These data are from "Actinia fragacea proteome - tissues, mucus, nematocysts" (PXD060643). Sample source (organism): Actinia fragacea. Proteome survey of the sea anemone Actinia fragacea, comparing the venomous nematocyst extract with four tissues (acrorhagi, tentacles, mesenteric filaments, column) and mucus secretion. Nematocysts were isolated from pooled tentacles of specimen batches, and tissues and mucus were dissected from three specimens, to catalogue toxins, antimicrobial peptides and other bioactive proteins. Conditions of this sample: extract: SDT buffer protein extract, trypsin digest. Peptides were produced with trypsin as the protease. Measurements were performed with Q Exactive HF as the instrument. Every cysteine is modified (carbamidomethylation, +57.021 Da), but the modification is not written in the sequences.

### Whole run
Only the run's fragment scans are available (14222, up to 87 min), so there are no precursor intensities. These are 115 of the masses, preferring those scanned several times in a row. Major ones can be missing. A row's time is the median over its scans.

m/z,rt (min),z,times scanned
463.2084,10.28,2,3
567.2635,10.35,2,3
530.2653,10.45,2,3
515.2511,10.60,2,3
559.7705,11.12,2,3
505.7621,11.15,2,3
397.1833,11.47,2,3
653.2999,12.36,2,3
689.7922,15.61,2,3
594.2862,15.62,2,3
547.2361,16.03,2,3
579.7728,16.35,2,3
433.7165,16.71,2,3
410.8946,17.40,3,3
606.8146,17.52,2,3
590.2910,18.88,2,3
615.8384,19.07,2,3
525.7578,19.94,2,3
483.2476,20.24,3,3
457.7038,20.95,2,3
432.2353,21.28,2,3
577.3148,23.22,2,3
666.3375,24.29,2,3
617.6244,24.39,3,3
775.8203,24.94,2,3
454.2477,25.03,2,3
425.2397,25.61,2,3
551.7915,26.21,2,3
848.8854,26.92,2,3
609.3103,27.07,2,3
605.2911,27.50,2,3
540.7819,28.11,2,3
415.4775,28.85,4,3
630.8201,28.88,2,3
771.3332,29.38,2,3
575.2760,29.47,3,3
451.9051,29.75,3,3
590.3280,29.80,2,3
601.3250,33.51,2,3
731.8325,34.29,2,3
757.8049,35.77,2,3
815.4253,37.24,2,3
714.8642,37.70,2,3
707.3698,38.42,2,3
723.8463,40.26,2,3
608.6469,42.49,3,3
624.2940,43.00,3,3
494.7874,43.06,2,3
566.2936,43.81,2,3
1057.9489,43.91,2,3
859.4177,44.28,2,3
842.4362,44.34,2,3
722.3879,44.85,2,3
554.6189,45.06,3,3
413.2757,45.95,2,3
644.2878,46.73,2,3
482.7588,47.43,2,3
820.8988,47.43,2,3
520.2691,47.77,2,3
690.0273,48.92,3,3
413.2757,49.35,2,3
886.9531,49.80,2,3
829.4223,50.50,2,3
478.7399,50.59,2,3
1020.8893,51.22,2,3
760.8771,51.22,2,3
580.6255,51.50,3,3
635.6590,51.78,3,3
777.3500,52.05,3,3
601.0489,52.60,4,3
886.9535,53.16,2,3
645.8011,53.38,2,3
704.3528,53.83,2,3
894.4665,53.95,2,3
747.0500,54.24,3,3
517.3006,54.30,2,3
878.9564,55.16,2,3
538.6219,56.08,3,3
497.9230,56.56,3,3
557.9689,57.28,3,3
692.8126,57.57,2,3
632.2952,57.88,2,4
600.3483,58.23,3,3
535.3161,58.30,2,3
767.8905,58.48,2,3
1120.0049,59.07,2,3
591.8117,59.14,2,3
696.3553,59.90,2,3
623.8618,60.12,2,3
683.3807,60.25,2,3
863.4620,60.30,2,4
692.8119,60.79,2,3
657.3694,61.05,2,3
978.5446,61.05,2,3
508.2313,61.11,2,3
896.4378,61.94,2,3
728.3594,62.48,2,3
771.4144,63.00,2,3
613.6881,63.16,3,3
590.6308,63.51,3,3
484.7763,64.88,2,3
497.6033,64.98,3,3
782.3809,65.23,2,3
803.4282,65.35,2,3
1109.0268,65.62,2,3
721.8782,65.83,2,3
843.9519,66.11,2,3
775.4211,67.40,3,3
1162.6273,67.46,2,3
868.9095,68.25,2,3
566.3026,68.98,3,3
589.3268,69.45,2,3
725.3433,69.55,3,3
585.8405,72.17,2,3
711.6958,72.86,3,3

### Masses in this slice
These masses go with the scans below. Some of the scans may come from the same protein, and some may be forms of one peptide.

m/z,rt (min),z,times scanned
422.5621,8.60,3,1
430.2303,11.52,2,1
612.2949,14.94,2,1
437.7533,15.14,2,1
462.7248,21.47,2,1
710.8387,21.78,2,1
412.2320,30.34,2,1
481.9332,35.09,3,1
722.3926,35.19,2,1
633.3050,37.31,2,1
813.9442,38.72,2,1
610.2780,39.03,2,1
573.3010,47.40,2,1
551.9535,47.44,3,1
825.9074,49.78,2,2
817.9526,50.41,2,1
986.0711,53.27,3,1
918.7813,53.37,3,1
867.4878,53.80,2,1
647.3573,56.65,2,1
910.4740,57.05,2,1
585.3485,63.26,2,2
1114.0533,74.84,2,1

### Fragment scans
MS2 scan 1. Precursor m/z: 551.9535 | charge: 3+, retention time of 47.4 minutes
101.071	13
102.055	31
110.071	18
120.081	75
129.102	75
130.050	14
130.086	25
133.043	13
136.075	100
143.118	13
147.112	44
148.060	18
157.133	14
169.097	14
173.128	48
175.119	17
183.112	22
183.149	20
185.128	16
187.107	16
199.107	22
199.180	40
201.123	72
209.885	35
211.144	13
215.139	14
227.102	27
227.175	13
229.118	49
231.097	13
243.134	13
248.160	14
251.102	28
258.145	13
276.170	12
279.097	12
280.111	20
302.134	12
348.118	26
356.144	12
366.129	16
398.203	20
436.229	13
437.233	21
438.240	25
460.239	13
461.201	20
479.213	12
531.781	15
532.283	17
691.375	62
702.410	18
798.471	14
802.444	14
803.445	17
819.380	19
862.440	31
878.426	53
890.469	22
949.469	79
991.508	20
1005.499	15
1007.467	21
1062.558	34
Ions assigned:
* 136.075 = immonium Y
* 949.469 = y9
* 120.081 = immonium F
* 129.102 = y1-H2O
* 201.123 = a2
* 691.375 = y6
* 229.118 = b2
* 147.112 = y1
* 1062.558 = y10
* 862.440 = y8
* 348.118 = int(DYS-H2O)
* 130.086 = y1-NH3
* 398.203 = int(PGDK)
* 461.201 = b4-H2O
* 532.283 = y10++ iso1
* 366.129 = int(DYS)
* 531.781 = y10++
* 258.145 = int(ISG)
* 479.213 = b4
* 276.170 = y2-H2O
Possible sequences:
  LDYSIISGNPGDKFK	99%

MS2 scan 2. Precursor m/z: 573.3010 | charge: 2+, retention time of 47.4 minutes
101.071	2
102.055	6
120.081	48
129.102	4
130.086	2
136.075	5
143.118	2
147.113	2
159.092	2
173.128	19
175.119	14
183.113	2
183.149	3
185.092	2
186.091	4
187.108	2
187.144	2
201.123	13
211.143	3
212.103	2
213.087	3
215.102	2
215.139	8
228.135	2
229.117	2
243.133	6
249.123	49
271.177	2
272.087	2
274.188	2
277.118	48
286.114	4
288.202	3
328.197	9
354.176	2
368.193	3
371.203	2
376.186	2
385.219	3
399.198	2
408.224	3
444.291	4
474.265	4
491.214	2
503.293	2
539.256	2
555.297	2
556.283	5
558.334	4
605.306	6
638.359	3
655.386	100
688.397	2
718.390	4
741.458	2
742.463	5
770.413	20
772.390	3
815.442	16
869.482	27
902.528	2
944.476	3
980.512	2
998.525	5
Ions assigned:
* 655.386 = y6
* 249.123 = a2
* 277.118 = b2
* 120.081 = immonium F
* 869.482 = y8
* 770.413 = y7
* 175.119 = y1
* 201.123 = int(EV-CO)
* 328.197 = y6++
* 102.055 = immonium E
* 998.525 = y9
* 558.334 = y5
* 444.291 = y4
* 638.359 = y6-NH3
* 288.202 = y2
* 213.087 = int(DP)
* 368.193 = int(PNGV)
* 229.117 = int(EV)
* 271.177 = y2-NH3
* 187.108 = int(VD-CO)
* 376.186 = b3
* 980.512 = y9-H2O
* 215.102 = int(VD)
* 491.214 = b4
* 185.092 = int(DP-CO)
* 212.103 = int(PN)
Possible sequences:
  FEVDPNGVLR	99%

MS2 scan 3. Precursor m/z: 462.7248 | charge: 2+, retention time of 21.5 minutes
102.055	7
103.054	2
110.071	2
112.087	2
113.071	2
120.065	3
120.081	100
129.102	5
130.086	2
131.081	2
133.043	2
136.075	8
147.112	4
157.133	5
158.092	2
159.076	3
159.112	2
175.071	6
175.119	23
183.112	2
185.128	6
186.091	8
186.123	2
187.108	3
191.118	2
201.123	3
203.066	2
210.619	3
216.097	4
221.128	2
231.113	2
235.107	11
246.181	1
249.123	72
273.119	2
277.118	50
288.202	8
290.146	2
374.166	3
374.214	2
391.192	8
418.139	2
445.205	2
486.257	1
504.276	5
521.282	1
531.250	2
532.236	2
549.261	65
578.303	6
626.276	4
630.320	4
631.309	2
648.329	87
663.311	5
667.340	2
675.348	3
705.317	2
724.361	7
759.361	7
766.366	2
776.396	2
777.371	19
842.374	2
Ions assigned:
* 120.081 = immonium F
* 648.329 = y6
* 249.123 = a2
* 549.261 = y5
* 277.118 = b2
* 175.119 = y1
* 777.371 = y7
* 391.192 = y3
* 102.055 = immonium E
* 759.361 = y7-H2O
* 630.320 = y6-H2O
* 374.166 = y3-NH3
* 187.108 = int(VS)
* 159.076 = int(SA)
* 445.205 = b4-H2O
* 531.250 = y5-H2O
* 273.119 = y2-NH3
* 631.309 = y6-NH3
* 532.236 = y5-NH3
* 131.081 = int(SA-CO)
* 158.092 = y1-NH3
* 290.146 = y2
* 159.112 = int(VS-CO)
* 112.087 = immonium R-NH3
Possible sequences:
  FEVSATDR	90%

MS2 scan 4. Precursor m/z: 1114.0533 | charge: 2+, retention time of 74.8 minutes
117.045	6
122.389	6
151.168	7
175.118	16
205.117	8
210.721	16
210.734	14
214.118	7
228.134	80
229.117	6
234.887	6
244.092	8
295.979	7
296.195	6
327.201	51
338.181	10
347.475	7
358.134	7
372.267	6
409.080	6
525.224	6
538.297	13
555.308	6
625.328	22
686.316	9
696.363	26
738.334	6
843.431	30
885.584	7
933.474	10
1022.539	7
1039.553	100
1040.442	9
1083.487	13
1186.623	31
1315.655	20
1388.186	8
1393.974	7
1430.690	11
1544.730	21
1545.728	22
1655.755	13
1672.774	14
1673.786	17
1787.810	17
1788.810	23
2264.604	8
Ions assigned:
* 1039.553 = y9
* 228.134 = b2
* 327.201 = b3
* 1186.623 = y10
* 843.431 = y7
* 696.363 = y6
* 1788.810 = y15 iso1
* 625.328 = y5
* 1545.728 = y13 iso1
* 1544.730 = y13
* 1315.655 = y11
* 1787.810 = y15
* 175.118 = y1
* 1655.755 = y14-NH3
* 538.297 = y4
* 1430.690 = y12
* 338.181 = y2
* 244.092 = int(DQ)
* 214.118 = int(NV)
* 358.134 = int(DQN)
* 229.117 = int(LD)
* 555.308 = b5
Possible sequences:
  INVLDQNDEFPVFASSLYR	99%

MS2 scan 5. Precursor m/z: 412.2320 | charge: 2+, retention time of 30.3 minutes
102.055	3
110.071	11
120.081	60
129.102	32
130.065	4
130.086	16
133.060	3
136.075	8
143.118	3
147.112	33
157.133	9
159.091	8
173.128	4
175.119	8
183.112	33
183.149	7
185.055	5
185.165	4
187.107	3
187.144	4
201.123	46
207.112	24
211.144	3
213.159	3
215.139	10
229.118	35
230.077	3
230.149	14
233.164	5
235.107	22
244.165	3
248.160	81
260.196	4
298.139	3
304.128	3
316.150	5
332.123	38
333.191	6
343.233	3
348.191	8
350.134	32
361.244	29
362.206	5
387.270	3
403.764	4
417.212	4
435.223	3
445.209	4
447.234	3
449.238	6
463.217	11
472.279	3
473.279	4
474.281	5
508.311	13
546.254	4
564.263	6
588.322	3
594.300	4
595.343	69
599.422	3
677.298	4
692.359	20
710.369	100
Ions assigned:
* 710.369 = y6
* 248.160 = y2
* 595.343 = y5
* 120.081 = immonium F
* 201.123 = a2
* 332.123 = int(DSF-H2O)
* 229.118 = b2
* 147.112 = y1
* 350.134 = int(DSF)
* 129.102 = y1-H2O
* 361.244 = y3
* 207.112 = int(SF-CO)
* 235.107 = int(SF)
* 692.359 = y6-H2O
* 130.086 = y1-NH3
* 230.149 = y2-H2O
* 508.311 = y4
* 463.217 = b4
* 215.139 = int(IT)
* 348.191 = int(SFI)
* 449.238 = int(SFIT)
* 316.150 = b3
* 362.206 = int(FIT)
* 445.209 = b4-H2O
* 187.144 = int(IT-CO)
* 435.223 = a4
* 343.233 = y3-H2O
* 298.139 = b3-H2O
Possible sequences:
  LDSFITK	99%

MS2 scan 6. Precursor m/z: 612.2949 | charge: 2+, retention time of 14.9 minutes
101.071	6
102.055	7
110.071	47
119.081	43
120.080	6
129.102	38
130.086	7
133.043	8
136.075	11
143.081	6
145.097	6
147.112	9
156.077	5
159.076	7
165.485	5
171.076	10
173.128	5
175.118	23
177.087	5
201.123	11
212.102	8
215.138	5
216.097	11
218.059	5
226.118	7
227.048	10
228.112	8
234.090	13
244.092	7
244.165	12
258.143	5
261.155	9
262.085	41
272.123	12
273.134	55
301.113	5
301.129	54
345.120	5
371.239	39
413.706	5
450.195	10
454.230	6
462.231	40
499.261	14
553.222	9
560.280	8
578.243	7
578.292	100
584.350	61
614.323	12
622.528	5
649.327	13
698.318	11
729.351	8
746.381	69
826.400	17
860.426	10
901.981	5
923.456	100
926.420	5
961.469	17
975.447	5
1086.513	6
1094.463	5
Ions assigned:
* 923.456 = y8
* 273.134 = a2
* 301.129 = b2
* 110.071 = immonium H
* 462.231 = y8++
* 371.239 = y3
* 175.118 = y1
* 826.400 = y7
* 614.323 = y5
* 136.075 = immonium Y
* 553.222 = int(PPDQD)
* 729.351 = y6
* 101.071 = immonium Q
* 1086.513 = y9
* 413.706 = y7++
Possible sequences:
  HYPPDQDPVR	99%

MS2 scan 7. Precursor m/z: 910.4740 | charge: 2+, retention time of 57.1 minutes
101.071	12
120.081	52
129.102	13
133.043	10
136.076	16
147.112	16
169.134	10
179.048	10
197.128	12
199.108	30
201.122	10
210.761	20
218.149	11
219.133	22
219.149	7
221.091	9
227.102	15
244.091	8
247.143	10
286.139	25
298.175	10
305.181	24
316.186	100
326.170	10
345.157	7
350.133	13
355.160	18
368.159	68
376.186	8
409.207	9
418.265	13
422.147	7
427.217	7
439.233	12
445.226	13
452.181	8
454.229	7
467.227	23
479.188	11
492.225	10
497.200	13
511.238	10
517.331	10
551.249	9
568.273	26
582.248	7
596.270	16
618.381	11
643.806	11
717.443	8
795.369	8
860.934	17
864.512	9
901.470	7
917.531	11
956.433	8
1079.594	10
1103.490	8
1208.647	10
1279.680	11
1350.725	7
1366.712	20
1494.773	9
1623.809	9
Ions assigned:
* 120.081 = immonium F
* 305.181 = y3
* 1366.712 = y13
* 355.160 = int(PEQ)
* 860.934 = y16++
* 147.112 = y1
* 418.265 = y4
* 129.102 = y1-H2O
* 101.071 = immonium Q
* 197.128 = b2
* 1279.680 = y12
* 618.381 = y6
* 218.149 = y2
* 169.134 = a2
* 298.175 = a3
* 1208.647 = y11
* 326.170 = b3
* 1079.594 = y10
* 517.331 = y5
* 201.122 = y2-NH3
* 1494.773 = y14
* 864.512 = y8
* 1623.809 = y15
* 956.433 = b9
* 1103.490 = b10
* 717.443 = y7
* 454.229 = b4
* 901.470 = p-H2O++
Possible sequences:
  VPEQSAENTFVTVISAK	99%

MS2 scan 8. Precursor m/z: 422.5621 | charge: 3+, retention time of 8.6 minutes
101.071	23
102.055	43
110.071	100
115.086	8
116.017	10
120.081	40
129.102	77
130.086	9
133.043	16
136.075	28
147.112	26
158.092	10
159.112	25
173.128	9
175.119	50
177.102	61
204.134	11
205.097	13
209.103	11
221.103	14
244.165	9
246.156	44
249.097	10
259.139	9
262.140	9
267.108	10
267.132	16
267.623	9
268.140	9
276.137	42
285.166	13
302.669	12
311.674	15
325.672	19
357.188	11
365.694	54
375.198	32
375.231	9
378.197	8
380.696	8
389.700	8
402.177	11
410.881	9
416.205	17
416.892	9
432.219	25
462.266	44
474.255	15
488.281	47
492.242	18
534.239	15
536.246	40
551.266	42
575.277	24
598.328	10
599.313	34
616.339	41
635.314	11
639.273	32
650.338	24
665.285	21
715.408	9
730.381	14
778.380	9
Ions assigned:
* 110.071 = immonium H
* 175.119 = y1
* 488.281 = y4
* 246.156 = y2
* 102.055 = immonium E
* 551.266 = b4
* 276.137 = b4++
* 616.339 = y5
* 599.313 = y5-NH3
* 375.198 = y3
* 650.338 = b5
* 101.071 = a1
* 325.672 = b5++
* 267.132 = b4-H2O++
* 534.239 = b4-NH3
* 285.166 = b2
* 357.188 = y3-H2O
* 267.108 = int(HE)
* 158.092 = y1-NH3
* 249.097 = int(HE-H2O)
* 598.328 = y5-H2O
* 267.623 = b4-NH3++
* 715.408 = y6
* 268.140 = b2-NH3
* 389.700 = b6++
* 380.696 = b6-H2O++
Possible sequences:
  QRHEVQIEAR	99%
Probably co-isolated: RTYDEHSVTR (3+, m/z 421.87): y3 375.231, y4 462.266, b4 536.246, b5 665.285

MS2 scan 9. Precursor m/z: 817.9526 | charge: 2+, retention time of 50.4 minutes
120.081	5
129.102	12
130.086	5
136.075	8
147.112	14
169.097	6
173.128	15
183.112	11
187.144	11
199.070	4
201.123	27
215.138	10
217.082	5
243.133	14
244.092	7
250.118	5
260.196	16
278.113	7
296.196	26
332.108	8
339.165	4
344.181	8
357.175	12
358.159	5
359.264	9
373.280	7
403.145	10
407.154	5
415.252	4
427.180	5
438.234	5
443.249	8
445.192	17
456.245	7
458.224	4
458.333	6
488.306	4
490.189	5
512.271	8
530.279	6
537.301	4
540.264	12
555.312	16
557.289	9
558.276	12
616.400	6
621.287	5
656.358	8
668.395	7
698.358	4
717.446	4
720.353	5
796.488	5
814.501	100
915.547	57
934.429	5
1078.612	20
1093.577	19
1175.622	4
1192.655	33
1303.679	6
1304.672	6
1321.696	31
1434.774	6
Ions assigned:
* 814.501 = y8
* 915.547 = y9
* 1192.655 = y11
* 1321.696 = y12
* 201.123 = b2
* 296.196 = b3-H2O
* 1078.612 = y10
* 555.312 = int(PTGTVV)
* 260.196 = y2
* 173.128 = a2
* 147.112 = y1
* 243.133 = int(IE)
* 357.175 = int(IEN)
* 540.264 = b5-NH3
* 129.102 = y1-H2O
* 183.112 = b2-H2O
* 187.144 = int(TI-CO)
* 215.138 = int(TI)
* 557.289 = b5
* 359.264 = y3
* 344.181 = int(TIE)
* 136.075 = immonium Y
* 443.249 = b4
* 456.245 = int(PTGTV)
* 278.113 = int(NY)
* 244.092 = int(EN)
* 1304.672 = y12-NH3
* 616.400 = y6
* 458.333 = y4
* 1434.774 = y13
* 1303.679 = y12-H2O
* 796.488 = y8-H2O
* 250.118 = int(NY-CO)
* 130.086 = y1-NH3
* 407.154 = int(ENY)
* 720.353 = b6
* 717.446 = y7
* 1175.622 = y11-NH3
* 339.165 = int(IEN-H2O)
* 415.252 = a4
* 458.224 = int(TIEN)
Possible sequences:
  VTIENYTPTGTVVIK	99%

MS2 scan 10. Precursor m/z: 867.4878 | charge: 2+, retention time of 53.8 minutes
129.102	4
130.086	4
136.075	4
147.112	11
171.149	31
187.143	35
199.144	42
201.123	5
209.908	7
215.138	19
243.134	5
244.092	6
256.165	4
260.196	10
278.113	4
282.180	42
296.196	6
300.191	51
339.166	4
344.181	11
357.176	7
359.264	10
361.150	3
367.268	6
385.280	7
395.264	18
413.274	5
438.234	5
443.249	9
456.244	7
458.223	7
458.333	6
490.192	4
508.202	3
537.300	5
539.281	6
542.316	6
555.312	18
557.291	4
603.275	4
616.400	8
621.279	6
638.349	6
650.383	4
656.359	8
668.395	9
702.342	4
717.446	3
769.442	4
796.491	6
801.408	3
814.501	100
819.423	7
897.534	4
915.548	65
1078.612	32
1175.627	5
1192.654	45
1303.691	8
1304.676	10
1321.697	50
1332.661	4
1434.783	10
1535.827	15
Compared with scan 9, the neutral mass is about 99.07 Da heavier. The peaks in common include that scan's y6, y7, y8, y9, y10, y11, y12 and y13. Shifted by that mass: scan 9's b2 to 300.191 (b3 here), b4 to 542.316 (b5 here), b5 to 656.359 (b6 here), b6 to 819.423 (b7 here).
Ions assigned:
* 814.501 = y8
* 915.548 = y9
* 300.191 = b3
* 1321.697 = y12
* 1192.654 = y11
* 282.180 = b3-H2O
* 199.144 = b2
* 187.143 = int(TI-CO)
* 1078.612 = y10
* 171.149 = a2
* 215.138 = int(TI)
* 555.312 = int(PTGTVV)
* 395.264 = b4-H2O
* 1535.827 = y14
* 344.181 = int(TIE)
* 147.112 = y1
* 359.264 = y3
* 1434.783 = y13
* 260.196 = y2
* 1304.676 = y12-NH3
* 443.249 = int(VTIE)
* 1303.691 = y12-H2O
* 656.359 = b6
* 616.400 = y6
* 458.223 = int(TIEN)
* 385.280 = a4
* 819.423 = b7
* 357.176 = int(IEN)
* 456.244 = int(PTGTV)
* 542.316 = b5
* 244.092 = int(EN)
* 458.333 = y4
* 638.349 = b6-H2O
* 796.491 = y8-H2O
* 243.134 = int(IE)
* 413.274 = b4
* 201.123 = int(VT)
* 1175.627 = y11-NH3
* 339.166 = int(IEN-H2O)
* 136.075 = immonium Y
* 897.534 = y9-H2O
* 278.113 = int(NY)
* 129.102 = y1-H2O
* 130.086 = y1-NH3
* 717.446 = y7
* 508.202 = int(ENYT)
* 801.408 = b7-H2O
Possible sequences:
  VVTIENYTPTGTVVIK	99%

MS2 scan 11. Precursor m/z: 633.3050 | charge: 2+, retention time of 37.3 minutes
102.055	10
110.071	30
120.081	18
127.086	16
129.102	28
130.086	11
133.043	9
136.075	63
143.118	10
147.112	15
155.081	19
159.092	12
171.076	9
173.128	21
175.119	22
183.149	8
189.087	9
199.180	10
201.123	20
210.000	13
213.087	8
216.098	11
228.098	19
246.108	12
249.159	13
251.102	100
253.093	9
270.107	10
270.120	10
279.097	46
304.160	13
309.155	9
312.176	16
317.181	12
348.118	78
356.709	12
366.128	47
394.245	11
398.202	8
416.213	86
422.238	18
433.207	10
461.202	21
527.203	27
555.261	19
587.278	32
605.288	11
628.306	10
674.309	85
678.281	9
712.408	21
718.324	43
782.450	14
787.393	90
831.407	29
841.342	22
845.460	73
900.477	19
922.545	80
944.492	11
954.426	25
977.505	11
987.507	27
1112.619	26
Ions assigned:
* 251.102 = a2
* 787.393 = y8
* 416.213 = y4
* 674.309 = y7
* 348.118 = b3-H2O
* 136.075 = immonium Y
* 366.128 = b3
* 279.097 = b2
* 587.278 = y6
* 129.102 = y1-H2O
* 987.507 = y10
* 173.128 = int(SI-CO)
* 461.202 = b4-H2O
* 201.123 = int(SI)
* 155.081 = int(PG)
* 900.477 = y9
* 127.086 = int(PG-CO)
* 147.112 = y1
* 130.086 = y1-NH3
* 270.107 = int(PGD)
* 398.202 = y4-H2O
Possible sequences:
  DYSIISGNPGDK	99%

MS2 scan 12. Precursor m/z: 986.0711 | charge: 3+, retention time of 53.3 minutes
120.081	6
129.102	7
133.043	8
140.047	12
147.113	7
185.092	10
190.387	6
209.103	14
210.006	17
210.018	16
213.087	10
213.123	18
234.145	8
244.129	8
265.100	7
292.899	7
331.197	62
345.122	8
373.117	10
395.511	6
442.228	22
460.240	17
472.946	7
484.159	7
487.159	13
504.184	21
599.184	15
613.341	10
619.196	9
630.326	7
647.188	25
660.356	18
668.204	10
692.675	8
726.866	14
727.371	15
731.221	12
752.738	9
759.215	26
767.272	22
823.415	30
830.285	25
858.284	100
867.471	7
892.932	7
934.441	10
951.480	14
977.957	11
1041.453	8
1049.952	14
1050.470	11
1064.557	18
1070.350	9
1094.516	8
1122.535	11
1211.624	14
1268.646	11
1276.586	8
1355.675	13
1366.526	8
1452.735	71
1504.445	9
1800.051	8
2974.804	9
Ions assigned:
* 858.284 = b7
* 1452.735 = y13
* 331.197 = y3
* 823.415 = y7
* 759.215 = b6
* 830.285 = a7
* 647.188 = int(PDCNC)
* 442.228 = y4-H2O
* 660.356 = y6
* 1064.557 = y9
* 460.240 = y4
* 727.371 = y13++ iso1
* 599.184 = b5
* 1049.952 = y18++
* 726.866 = y13++
* 209.103 = b2
* 1211.624 = y10
* 951.480 = y8
* 1355.675 = y12
* 487.159 = int(PDCN)
* 731.221 = a6
* 1268.646 = y11
* 213.087 = int(PD)
* 373.117 = int(PDC)
* 185.092 = int(PS)
* 934.441 = y8-NH3
* 1504.445 = b12
* 752.738 = b12++
* 1070.350 = b9
* 1041.453 = y18-NH3++
* 345.122 = int(CPS)
* 133.043 = immonium C(cam)
* 234.145 = y2
* 484.159 = b4
* 630.326 = int(PSGFLQ)
* 129.102 = y1-H2O
* 147.113 = y1
* 120.081 = immonium F
Possible sequences:
  AHDCDCVPDCNCPSGFLQYSIEPSK	99%

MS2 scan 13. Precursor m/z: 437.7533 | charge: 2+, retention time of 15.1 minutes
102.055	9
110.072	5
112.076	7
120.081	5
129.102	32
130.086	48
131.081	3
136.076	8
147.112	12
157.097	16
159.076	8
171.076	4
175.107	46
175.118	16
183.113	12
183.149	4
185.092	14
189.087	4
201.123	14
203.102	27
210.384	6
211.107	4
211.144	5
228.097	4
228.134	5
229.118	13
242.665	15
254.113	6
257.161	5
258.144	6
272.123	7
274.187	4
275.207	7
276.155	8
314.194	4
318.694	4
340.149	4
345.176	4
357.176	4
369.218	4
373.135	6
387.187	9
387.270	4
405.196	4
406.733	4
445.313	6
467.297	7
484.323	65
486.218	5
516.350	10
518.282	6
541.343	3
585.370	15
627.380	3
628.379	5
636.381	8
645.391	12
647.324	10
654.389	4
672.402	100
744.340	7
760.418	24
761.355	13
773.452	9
Ions assigned:
* 672.402 = y6
* 484.323 = y4
* 175.107 = a2
* 203.102 = b2
* 175.118 = y1
* 242.665 = y4++
* 585.370 = y5
* 185.092 = b2-H2O
* 387.187 = int(TSTP)
* 773.452 = y7
* 467.297 = y4-NH3
* 272.123 = b3-H2O
* 257.161 = y2-NH3
* 211.144 = int(PI)
* 171.076 = int(TS-H2O)
* 189.087 = int(TS)
* 654.389 = y6-H2O
* 387.270 = y3
* 274.187 = y2
* 183.149 = int(PI-CO)
Possible sequences:
  TTSTPIVR	99%

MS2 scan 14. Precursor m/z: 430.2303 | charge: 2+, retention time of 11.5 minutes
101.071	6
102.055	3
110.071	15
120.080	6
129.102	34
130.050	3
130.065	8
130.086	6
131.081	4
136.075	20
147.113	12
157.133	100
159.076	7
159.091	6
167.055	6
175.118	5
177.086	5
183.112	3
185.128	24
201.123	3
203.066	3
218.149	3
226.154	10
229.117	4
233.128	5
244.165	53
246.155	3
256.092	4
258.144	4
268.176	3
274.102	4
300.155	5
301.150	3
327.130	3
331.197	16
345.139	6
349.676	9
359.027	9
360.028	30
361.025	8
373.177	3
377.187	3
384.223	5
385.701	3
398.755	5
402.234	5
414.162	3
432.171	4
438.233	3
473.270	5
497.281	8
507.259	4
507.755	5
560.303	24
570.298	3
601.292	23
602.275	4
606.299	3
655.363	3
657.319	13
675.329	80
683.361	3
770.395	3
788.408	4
Ions assigned:
* 157.133 = a2
* 675.329 = y7
* 244.165 = y2
* 129.102 = y1-H2O
* 560.303 = y6
* 185.128 = b2
* 331.197 = y3
* 657.319 = y7-H2O
* 147.113 = y1
* 226.154 = y2-H2O
* 159.076 = int(SA)
* 130.086 = y1-NH3
* 345.139 = int(DSAA)
* 402.234 = y4
* 473.270 = y5
* 384.223 = y4-H2O
* 300.155 = b3
* 274.102 = int(DSA)
* 788.408 = y8
* 256.092 = int(DSA-H2O)
* 131.081 = int(SA-CO)
* 229.117 = int(LD)
* 385.701 = y8-H2O++
* 201.123 = int(LD-CO)
* 203.066 = int(DS)
* 770.395 = y8-H2O
Possible sequences:
  ALDSAASPK	99%

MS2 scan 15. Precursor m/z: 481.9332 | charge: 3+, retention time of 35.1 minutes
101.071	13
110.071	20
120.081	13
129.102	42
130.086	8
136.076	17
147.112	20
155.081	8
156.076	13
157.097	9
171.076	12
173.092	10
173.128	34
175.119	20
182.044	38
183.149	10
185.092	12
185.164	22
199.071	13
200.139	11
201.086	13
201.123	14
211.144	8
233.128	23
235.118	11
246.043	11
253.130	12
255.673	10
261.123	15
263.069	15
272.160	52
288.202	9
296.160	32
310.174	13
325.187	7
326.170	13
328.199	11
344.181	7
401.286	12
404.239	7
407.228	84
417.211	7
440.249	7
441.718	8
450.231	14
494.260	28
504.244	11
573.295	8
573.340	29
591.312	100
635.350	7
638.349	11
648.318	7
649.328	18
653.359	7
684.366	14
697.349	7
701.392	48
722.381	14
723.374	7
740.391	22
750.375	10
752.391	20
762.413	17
Ions assigned:
* 591.312 = y5
* 407.228 = y3
* 129.102 = y1-H2O
* 296.160 = y5++
* 494.260 = y4
* 740.391 = b7
* 147.112 = y1
* 136.076 = immonium Y
* 722.381 = b7-H2O
* 310.174 = y2
* 326.170 = int(PLD)
* 101.071 = immonium Q
* 200.139 = b2
* 328.199 = b3
* 130.086 = y1-NH3
* 635.350 = b6-H2O
* 653.359 = b6
Possible sequences:
  AKQPLDSLPSPYK	99%

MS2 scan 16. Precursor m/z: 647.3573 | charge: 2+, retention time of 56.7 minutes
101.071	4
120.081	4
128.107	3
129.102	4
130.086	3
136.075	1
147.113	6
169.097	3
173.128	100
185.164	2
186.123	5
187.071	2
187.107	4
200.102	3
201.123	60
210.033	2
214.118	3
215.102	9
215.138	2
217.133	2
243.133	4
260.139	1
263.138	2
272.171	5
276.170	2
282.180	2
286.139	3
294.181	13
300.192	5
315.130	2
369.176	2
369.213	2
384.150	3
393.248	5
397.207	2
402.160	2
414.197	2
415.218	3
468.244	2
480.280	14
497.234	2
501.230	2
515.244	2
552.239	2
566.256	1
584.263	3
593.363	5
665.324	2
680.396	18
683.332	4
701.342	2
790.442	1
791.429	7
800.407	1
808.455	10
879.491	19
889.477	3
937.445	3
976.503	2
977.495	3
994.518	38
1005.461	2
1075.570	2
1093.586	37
Ions assigned:
* 173.128 = a2
* 201.123 = b2
* 994.518 = y9
* 1093.586 = y10
* 879.491 = y8
* 680.396 = y6
* 480.280 = y4
* 294.181 = y2
* 808.455 = y7
* 215.102 = int(VD)
* 791.429 = y7-NH3
* 147.113 = y1
* 593.363 = y5
* 393.248 = y3
* 300.192 = b3
* 101.071 = immonium Q
* 129.102 = y1-H2O
* 187.107 = int(SV)
* 683.332 = b7-H2O
* 120.081 = immonium F
* 169.097 = int(SV-H2O)
* 286.139 = int(VDA)
* 977.495 = y9-NH3
* 200.102 = int(AQ)
* 130.086 = y1-NH3
* 415.218 = b4
* 315.130 = int(DAQ)
* 976.503 = y9-H2O
* 402.160 = int(DAQS)
* 1075.570 = y10-H2O
* 414.197 = int(VDAQ)
* 397.207 = b4-H2O
* 468.244 = b5-H2O
* 701.342 = b7
* 282.180 = b3-H2O
* 187.071 = int(DA)
* 276.170 = y2-H2O
* 790.442 = y7-H2O
Possible sequences:
  SIVDAQSLSVFK	99%

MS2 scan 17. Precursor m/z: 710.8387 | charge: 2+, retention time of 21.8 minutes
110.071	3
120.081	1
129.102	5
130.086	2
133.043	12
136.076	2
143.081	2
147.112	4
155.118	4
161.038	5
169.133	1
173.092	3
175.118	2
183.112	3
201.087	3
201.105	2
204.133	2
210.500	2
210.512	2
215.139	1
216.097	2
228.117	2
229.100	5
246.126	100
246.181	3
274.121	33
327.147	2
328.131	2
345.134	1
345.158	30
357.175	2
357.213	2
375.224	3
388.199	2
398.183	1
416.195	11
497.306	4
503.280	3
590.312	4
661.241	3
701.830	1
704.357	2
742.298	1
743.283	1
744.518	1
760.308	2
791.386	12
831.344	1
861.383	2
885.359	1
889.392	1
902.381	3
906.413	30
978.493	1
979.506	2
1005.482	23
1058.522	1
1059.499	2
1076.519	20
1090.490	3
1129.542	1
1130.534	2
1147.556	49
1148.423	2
Ions assigned:
* 246.126 = a2
* 1147.556 = y11
* 274.121 = b2
* 906.413 = y8
* 345.158 = b3
* 1005.482 = y9
* 1076.519 = y10
* 133.043 = a1
* 791.386 = y7
* 416.195 = b4
* 129.102 = y1-H2O
* 590.312 = y5
* 147.112 = y1
* 246.181 = y2
* 503.280 = y4
* 375.224 = y3
* 1130.534 = y11-NH3
* 216.097 = int(SQ)
* 357.213 = y3-H2O
* 704.357 = y6
* 143.081 = int(AA)
* 388.199 = a4
* 327.147 = b3-H2O
* 1059.499 = y10-NH3
* 357.175 = int(QEV)
* 130.086 = y1-NH3
* 889.392 = y8-NH3
* 398.183 = b4-H2O
* 701.830 = p-H2O++
* 1129.542 = y11-H2O
Possible sequences:
  CIAAVDSNSQEVK	99%

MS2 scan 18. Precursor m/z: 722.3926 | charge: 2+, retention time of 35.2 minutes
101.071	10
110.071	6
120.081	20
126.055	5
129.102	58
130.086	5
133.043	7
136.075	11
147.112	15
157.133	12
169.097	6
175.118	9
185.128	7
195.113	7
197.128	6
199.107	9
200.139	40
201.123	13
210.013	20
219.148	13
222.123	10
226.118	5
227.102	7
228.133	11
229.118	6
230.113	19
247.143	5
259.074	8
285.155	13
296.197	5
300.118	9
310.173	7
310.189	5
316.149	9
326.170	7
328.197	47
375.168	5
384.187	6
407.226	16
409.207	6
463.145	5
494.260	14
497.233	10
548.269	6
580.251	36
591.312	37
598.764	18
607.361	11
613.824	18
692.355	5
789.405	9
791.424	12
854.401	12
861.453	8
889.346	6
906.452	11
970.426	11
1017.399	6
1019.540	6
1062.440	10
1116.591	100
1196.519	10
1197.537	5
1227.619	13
The same neutral mass as scan 15, in a different charge state and at about the same time. The peaks in common include that scan's b2, b3, y1, y2, y3, y4 and y5.
Ions assigned:
* 1116.591 = y10
* 129.102 = y1-H2O
* 328.197 = b3
* 200.139 = b2
* 591.312 = y5
* 613.824 = y11-H2O++
* 407.226 = y3
* 147.112 = y1
* 494.260 = y4
* 1227.619 = y11-NH3
* 201.123 = int(SL)
* 791.424 = y7
* 906.452 = y8
* 136.075 = immonium Y
* 101.071 = immonium Q
* 316.149 = int(LDS)
* 310.173 = y2
* 326.170 = int(PLD)
* 1019.540 = y9
* 229.118 = int(LD)
* 226.118 = int(QP)
* 310.189 = b3-H2O
* 130.086 = y1-NH3
Possible sequences:
  AKQPLDSLPSPYK	99%

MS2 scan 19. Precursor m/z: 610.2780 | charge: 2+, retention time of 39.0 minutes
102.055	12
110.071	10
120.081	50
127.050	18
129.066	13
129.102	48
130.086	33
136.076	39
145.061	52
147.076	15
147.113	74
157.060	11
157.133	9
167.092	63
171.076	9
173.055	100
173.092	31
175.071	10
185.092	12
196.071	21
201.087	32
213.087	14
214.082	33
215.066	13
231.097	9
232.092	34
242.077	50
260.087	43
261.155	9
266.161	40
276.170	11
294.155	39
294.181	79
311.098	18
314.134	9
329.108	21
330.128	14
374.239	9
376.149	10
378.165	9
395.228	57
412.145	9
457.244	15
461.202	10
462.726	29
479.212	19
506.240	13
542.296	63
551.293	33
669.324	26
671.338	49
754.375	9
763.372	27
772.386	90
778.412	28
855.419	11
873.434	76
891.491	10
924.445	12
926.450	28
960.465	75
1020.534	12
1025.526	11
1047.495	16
Ions assigned:
* 173.055 = b2
* 772.386 = y6
* 294.181 = y2
* 873.434 = y7
* 960.465 = y8
* 147.113 = y1
* 542.296 = y4
* 395.228 = y3
* 145.061 = a2
* 242.077 = b3-H2O
* 120.081 = immonium F
* 671.338 = y5
* 129.102 = y1-H2O
* 260.087 = b3
* 232.092 = a3
* 130.086 = y1-NH3
* 329.108 = b4-H2O
* 479.212 = int(TTEF)
* 1047.495 = y9
* 147.076 = int(SS-CO)
* 213.087 = int(TE-H2O)
* 102.055 = immonium E
* 855.419 = y7-H2O
* 276.170 = y2-H2O
* 157.060 = int(SS-H2O)
* 175.071 = int(SS)
* 378.165 = int(TEF)
* 754.375 = y6-H2O
* 231.097 = int(TE)
Possible sequences:
  DGSSTTEFTFK	99%

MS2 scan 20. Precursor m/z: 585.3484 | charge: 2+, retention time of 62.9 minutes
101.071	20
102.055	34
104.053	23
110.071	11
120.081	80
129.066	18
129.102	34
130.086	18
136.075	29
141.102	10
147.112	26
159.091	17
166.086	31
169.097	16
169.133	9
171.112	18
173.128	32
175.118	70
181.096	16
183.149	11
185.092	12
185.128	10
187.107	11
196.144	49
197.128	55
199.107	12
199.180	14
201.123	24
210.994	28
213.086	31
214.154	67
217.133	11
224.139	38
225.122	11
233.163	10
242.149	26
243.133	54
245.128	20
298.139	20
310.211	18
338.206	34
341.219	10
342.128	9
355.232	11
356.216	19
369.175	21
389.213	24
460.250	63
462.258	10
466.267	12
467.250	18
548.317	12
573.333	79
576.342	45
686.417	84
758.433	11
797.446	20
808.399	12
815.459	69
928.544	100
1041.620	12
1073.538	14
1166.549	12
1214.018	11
Ions assigned:
* 928.544 = y8
* 686.417 = y6
* 573.333 = y5
* 175.118 = y1
* 815.459 = y7
* 214.154 = a2
* 460.250 = y4
* 243.133 = int(LE)
* 576.342 = p-H2O++
* 224.139 = b2-H2O
* 338.206 = b3-NH3
* 102.055 = immonium E
* 242.149 = b2
* 389.213 = y3
* 101.071 = a1
* 797.446 = y7-H2O
* 356.216 = int(LLE)
* 467.250 = b4-NH3
* 171.112 = int(AV)
* 466.267 = b4-H2O
* 1041.620 = y9
* 355.232 = b3
* 225.122 = b2-NH3
* 185.128 = int(LA)
Possible sequences:
  QLLELLAVDR	99%

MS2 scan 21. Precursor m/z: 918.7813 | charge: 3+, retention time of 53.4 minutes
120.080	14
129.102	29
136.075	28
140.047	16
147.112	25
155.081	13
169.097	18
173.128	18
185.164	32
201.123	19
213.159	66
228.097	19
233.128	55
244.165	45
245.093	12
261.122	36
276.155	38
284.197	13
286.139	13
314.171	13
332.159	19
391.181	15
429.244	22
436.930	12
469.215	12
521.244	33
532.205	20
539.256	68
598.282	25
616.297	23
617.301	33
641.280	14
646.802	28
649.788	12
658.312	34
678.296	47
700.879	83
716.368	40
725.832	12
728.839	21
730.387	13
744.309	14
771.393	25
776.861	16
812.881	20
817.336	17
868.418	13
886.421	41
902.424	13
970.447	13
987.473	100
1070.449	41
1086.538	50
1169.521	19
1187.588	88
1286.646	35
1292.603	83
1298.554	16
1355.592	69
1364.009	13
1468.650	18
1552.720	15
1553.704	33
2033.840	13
Ions assigned:
* 987.473 = y9
* 1187.588 = y11
* 1355.592 = b14
* 539.256 = b6
* 213.159 = int(IV)
* 1086.538 = y10
* 678.296 = b14++
* 244.165 = y2
* 1070.449 = b11
* 886.421 = y8
* 261.122 = b6-H2O++
* 1286.646 = y12
* 658.312 = y6
* 521.244 = b6-H2O
* 185.164 = int(IV-CO)
* 129.102 = y1-H2O
* 771.393 = y7
* 147.112 = y1
* 429.244 = y4
* 532.205 = int(PM[Oxidation]ATD)
* 201.123 = int(VT)
* 1169.521 = b12
* 1468.650 = b15
* 169.097 = int(AP)
* 173.128 = int(VT-CO)
* 1298.554 = b13
* 641.280 = y6-NH3
* 868.418 = y8-H2O
* 286.139 = int(VEG)
* 970.447 = y9-NH3
* 649.788 = b13++
* 725.832 = b15-H2O++
* 469.215 = b10-H2O++
* 245.093 = int(PM[Oxidation])
Possible sequences:
  HTGGSVPM[Oxidation]ATDVEGIVTVTDINDNAPK	99%

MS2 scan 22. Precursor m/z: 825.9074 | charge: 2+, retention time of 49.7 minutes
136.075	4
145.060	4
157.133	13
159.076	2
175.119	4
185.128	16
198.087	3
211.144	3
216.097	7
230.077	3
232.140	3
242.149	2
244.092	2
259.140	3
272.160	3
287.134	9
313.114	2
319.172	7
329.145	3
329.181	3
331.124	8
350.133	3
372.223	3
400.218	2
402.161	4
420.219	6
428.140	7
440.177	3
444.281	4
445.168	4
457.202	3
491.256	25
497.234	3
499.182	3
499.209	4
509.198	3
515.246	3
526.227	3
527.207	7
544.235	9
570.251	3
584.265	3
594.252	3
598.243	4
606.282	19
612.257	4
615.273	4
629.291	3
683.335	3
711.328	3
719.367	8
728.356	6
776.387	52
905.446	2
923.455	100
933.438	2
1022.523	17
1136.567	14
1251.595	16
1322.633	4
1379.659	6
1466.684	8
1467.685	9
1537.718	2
Ions assigned:
* 923.455 = y9
* 776.387 = y8
* 491.256 = y5
* 606.282 = y6
* 1022.523 = y10
* 185.128 = b2
* 1251.595 = y12
* 1136.567 = y11
* 157.133 = a2
* 287.134 = int(ASGA)
* 1467.685 = y15 iso1
* 331.124 = int(SGAD)
* 719.367 = y7
* 1466.684 = y15
* 319.172 = y3
* 216.097 = int(ASG)
* 420.219 = y4
* 728.356 = b8
* 1379.659 = y14
* 1322.633 = y13
* 612.257 = b7-NH3
* 175.119 = y1
* 145.060 = int(SG)
* 230.077 = int(DN)
* 629.291 = b7
* 497.234 = b6-H2O
* 372.223 = a5
* 232.140 = y2
* 272.160 = b3
* 711.328 = b8-NH3
* 515.246 = b6
* 329.181 = b4
* 198.087 = int(ASG-H2O)
* 329.145 = int(DNV)
* 1537.718 = y16
* 905.446 = y9-H2O
* 244.092 = int(GAD)
* 159.076 = int(AS)
* 400.218 = b5
Possible sequences:
  IASGADNVFGLDATSGR	99%

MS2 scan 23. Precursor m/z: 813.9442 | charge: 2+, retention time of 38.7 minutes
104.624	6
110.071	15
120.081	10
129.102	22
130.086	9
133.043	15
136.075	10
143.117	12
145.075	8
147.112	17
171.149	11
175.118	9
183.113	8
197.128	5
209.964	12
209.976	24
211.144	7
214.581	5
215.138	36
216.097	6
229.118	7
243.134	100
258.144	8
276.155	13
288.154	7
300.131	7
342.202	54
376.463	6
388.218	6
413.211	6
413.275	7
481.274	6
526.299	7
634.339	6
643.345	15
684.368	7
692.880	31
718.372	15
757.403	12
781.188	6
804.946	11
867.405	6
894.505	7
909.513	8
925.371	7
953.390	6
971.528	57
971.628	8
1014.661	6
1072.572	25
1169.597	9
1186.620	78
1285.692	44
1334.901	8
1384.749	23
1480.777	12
Ions assigned:
* 243.134 = b2
* 1186.620 = y10
* 971.528 = y8
* 342.202 = b3
* 1285.692 = y11
* 215.138 = a2
* 692.880 = y12++
* 1072.572 = y9
* 1384.749 = y12
* 129.102 = y1-H2O
* 147.112 = y1
* 718.372 = y6
* 643.345 = y11++
* 276.155 = y2
* 1480.777 = b13
* 757.403 = y13++
* 804.946 = p-H2O++
* 120.081 = immonium F
* 1169.597 = y10-NH3
* 130.086 = y1-NH3
* 258.144 = y2-H2O
* 909.513 = b8
* 684.368 = y12-NH3++
* 229.118 = int(EV)
* 634.339 = y11-H2O++
* 216.097 = int(NT)
Possible sequences:
  IEVVNTPRPPTFEK	99%

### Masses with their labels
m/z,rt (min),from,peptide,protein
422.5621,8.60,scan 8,QRHEVQIEAR,Protocadherin-like protein (A0A6P8IZC5)
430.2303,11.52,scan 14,ALDSAASPK,Protocadherin-like protein (A0A6P8IZC5)
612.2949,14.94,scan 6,HYPPDQDPVR,Protocadherin-like protein (A0A6P8IZC5)
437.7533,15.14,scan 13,TTSTPIVR,Protocadherin-like protein (A0A6P8IZC5)
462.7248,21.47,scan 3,FEVSATDR,Protocadherin-like protein (A0A6P8IZC5)
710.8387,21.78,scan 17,CIAAVDSNSQEVK,Protocadherin-like protein (A0A6P8IZC5)
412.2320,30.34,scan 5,LDSFITK,Protocadherin-like protein (A0A6P8IZC5)
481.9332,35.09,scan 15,AKQPLDSLPSPYK,Protocadherin-like protein (A0A6P8IZC5)
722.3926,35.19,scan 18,AKQPLDSLPSPYK,Protocadherin-like protein (A0A6P8IZC5)
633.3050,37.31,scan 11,DYSIISGNPGDK,Protocadherin-like protein (A0A6P8IZC5)
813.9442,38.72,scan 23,IEVVNTPRPPTFEK,Protocadherin-like protein (A0A6P8IZC5)
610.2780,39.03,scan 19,DGSSTTEFTFK,Protocadherin-like protein (A0A6P8IZC5)
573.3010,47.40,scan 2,FEVDPNGVLR,Protocadherin-like protein (A0A6P8IZC5)
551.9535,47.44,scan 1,LDYSIISGNPGDKFK,Protocadherin-like protein (A0A6P8IZC5)
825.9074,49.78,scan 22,IASGADNVFGLDATSGR,Protocadherin-like protein (A0A6P8IZC5)
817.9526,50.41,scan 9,VTIENYTPTGTVVIK,Protocadherin-like protein (A0A6P8IZC5)
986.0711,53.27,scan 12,AHDCDCVPDCNCPSGFLQYSIEPSK,Protocadherin-like protein (A0A6P8IZC5)
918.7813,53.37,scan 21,HTGGSVPM[Oxidation]ATDVEGIVTVTDINDNAPK,Protocadherin-like protein (A0A6P8IZC5)
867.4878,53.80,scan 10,VVTIENYTPTGTVVIK,Protocadherin-like protein (A0A6P8IZC5)
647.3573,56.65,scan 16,SIVDAQSLSVFK,Protocadherin-like protein (A0A6P8IZC5)
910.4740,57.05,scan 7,VPEQSAENTFVTVISAK,Protocadherin-like protein (A0A6P8IZC5)
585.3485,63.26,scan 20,QLLELLAVDR,Protocadherin-like protein (A0A6P8IZC5)
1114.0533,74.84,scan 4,INVLDQNDEFPVFASSLYR,Protocadherin-like protein (A0A6P8IZC5)

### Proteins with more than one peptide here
- Scans 1, 2, 3, 4, 5, 6, 7, 8, 9, 10, 11, 12, 13, 14, 15, 16, 17, 18, 19, 20, 21, 22 and 23: 22 peptides of Protocadherin-like protein (LOC116305383, A0A6P8IZC5, Actinia tenebrosa). These scans cover residues 199-206, 582-598, 691-703, 706-722, 838-844, 848-855, 898-907, 954-962, 1062-1088, 1097-1112, 1173-1197, 1389-1407, 1568-1577, 1655-1677, 1702-1711, 1946-1960, 2040-2064 and 2265-2276 of its 4373 residues.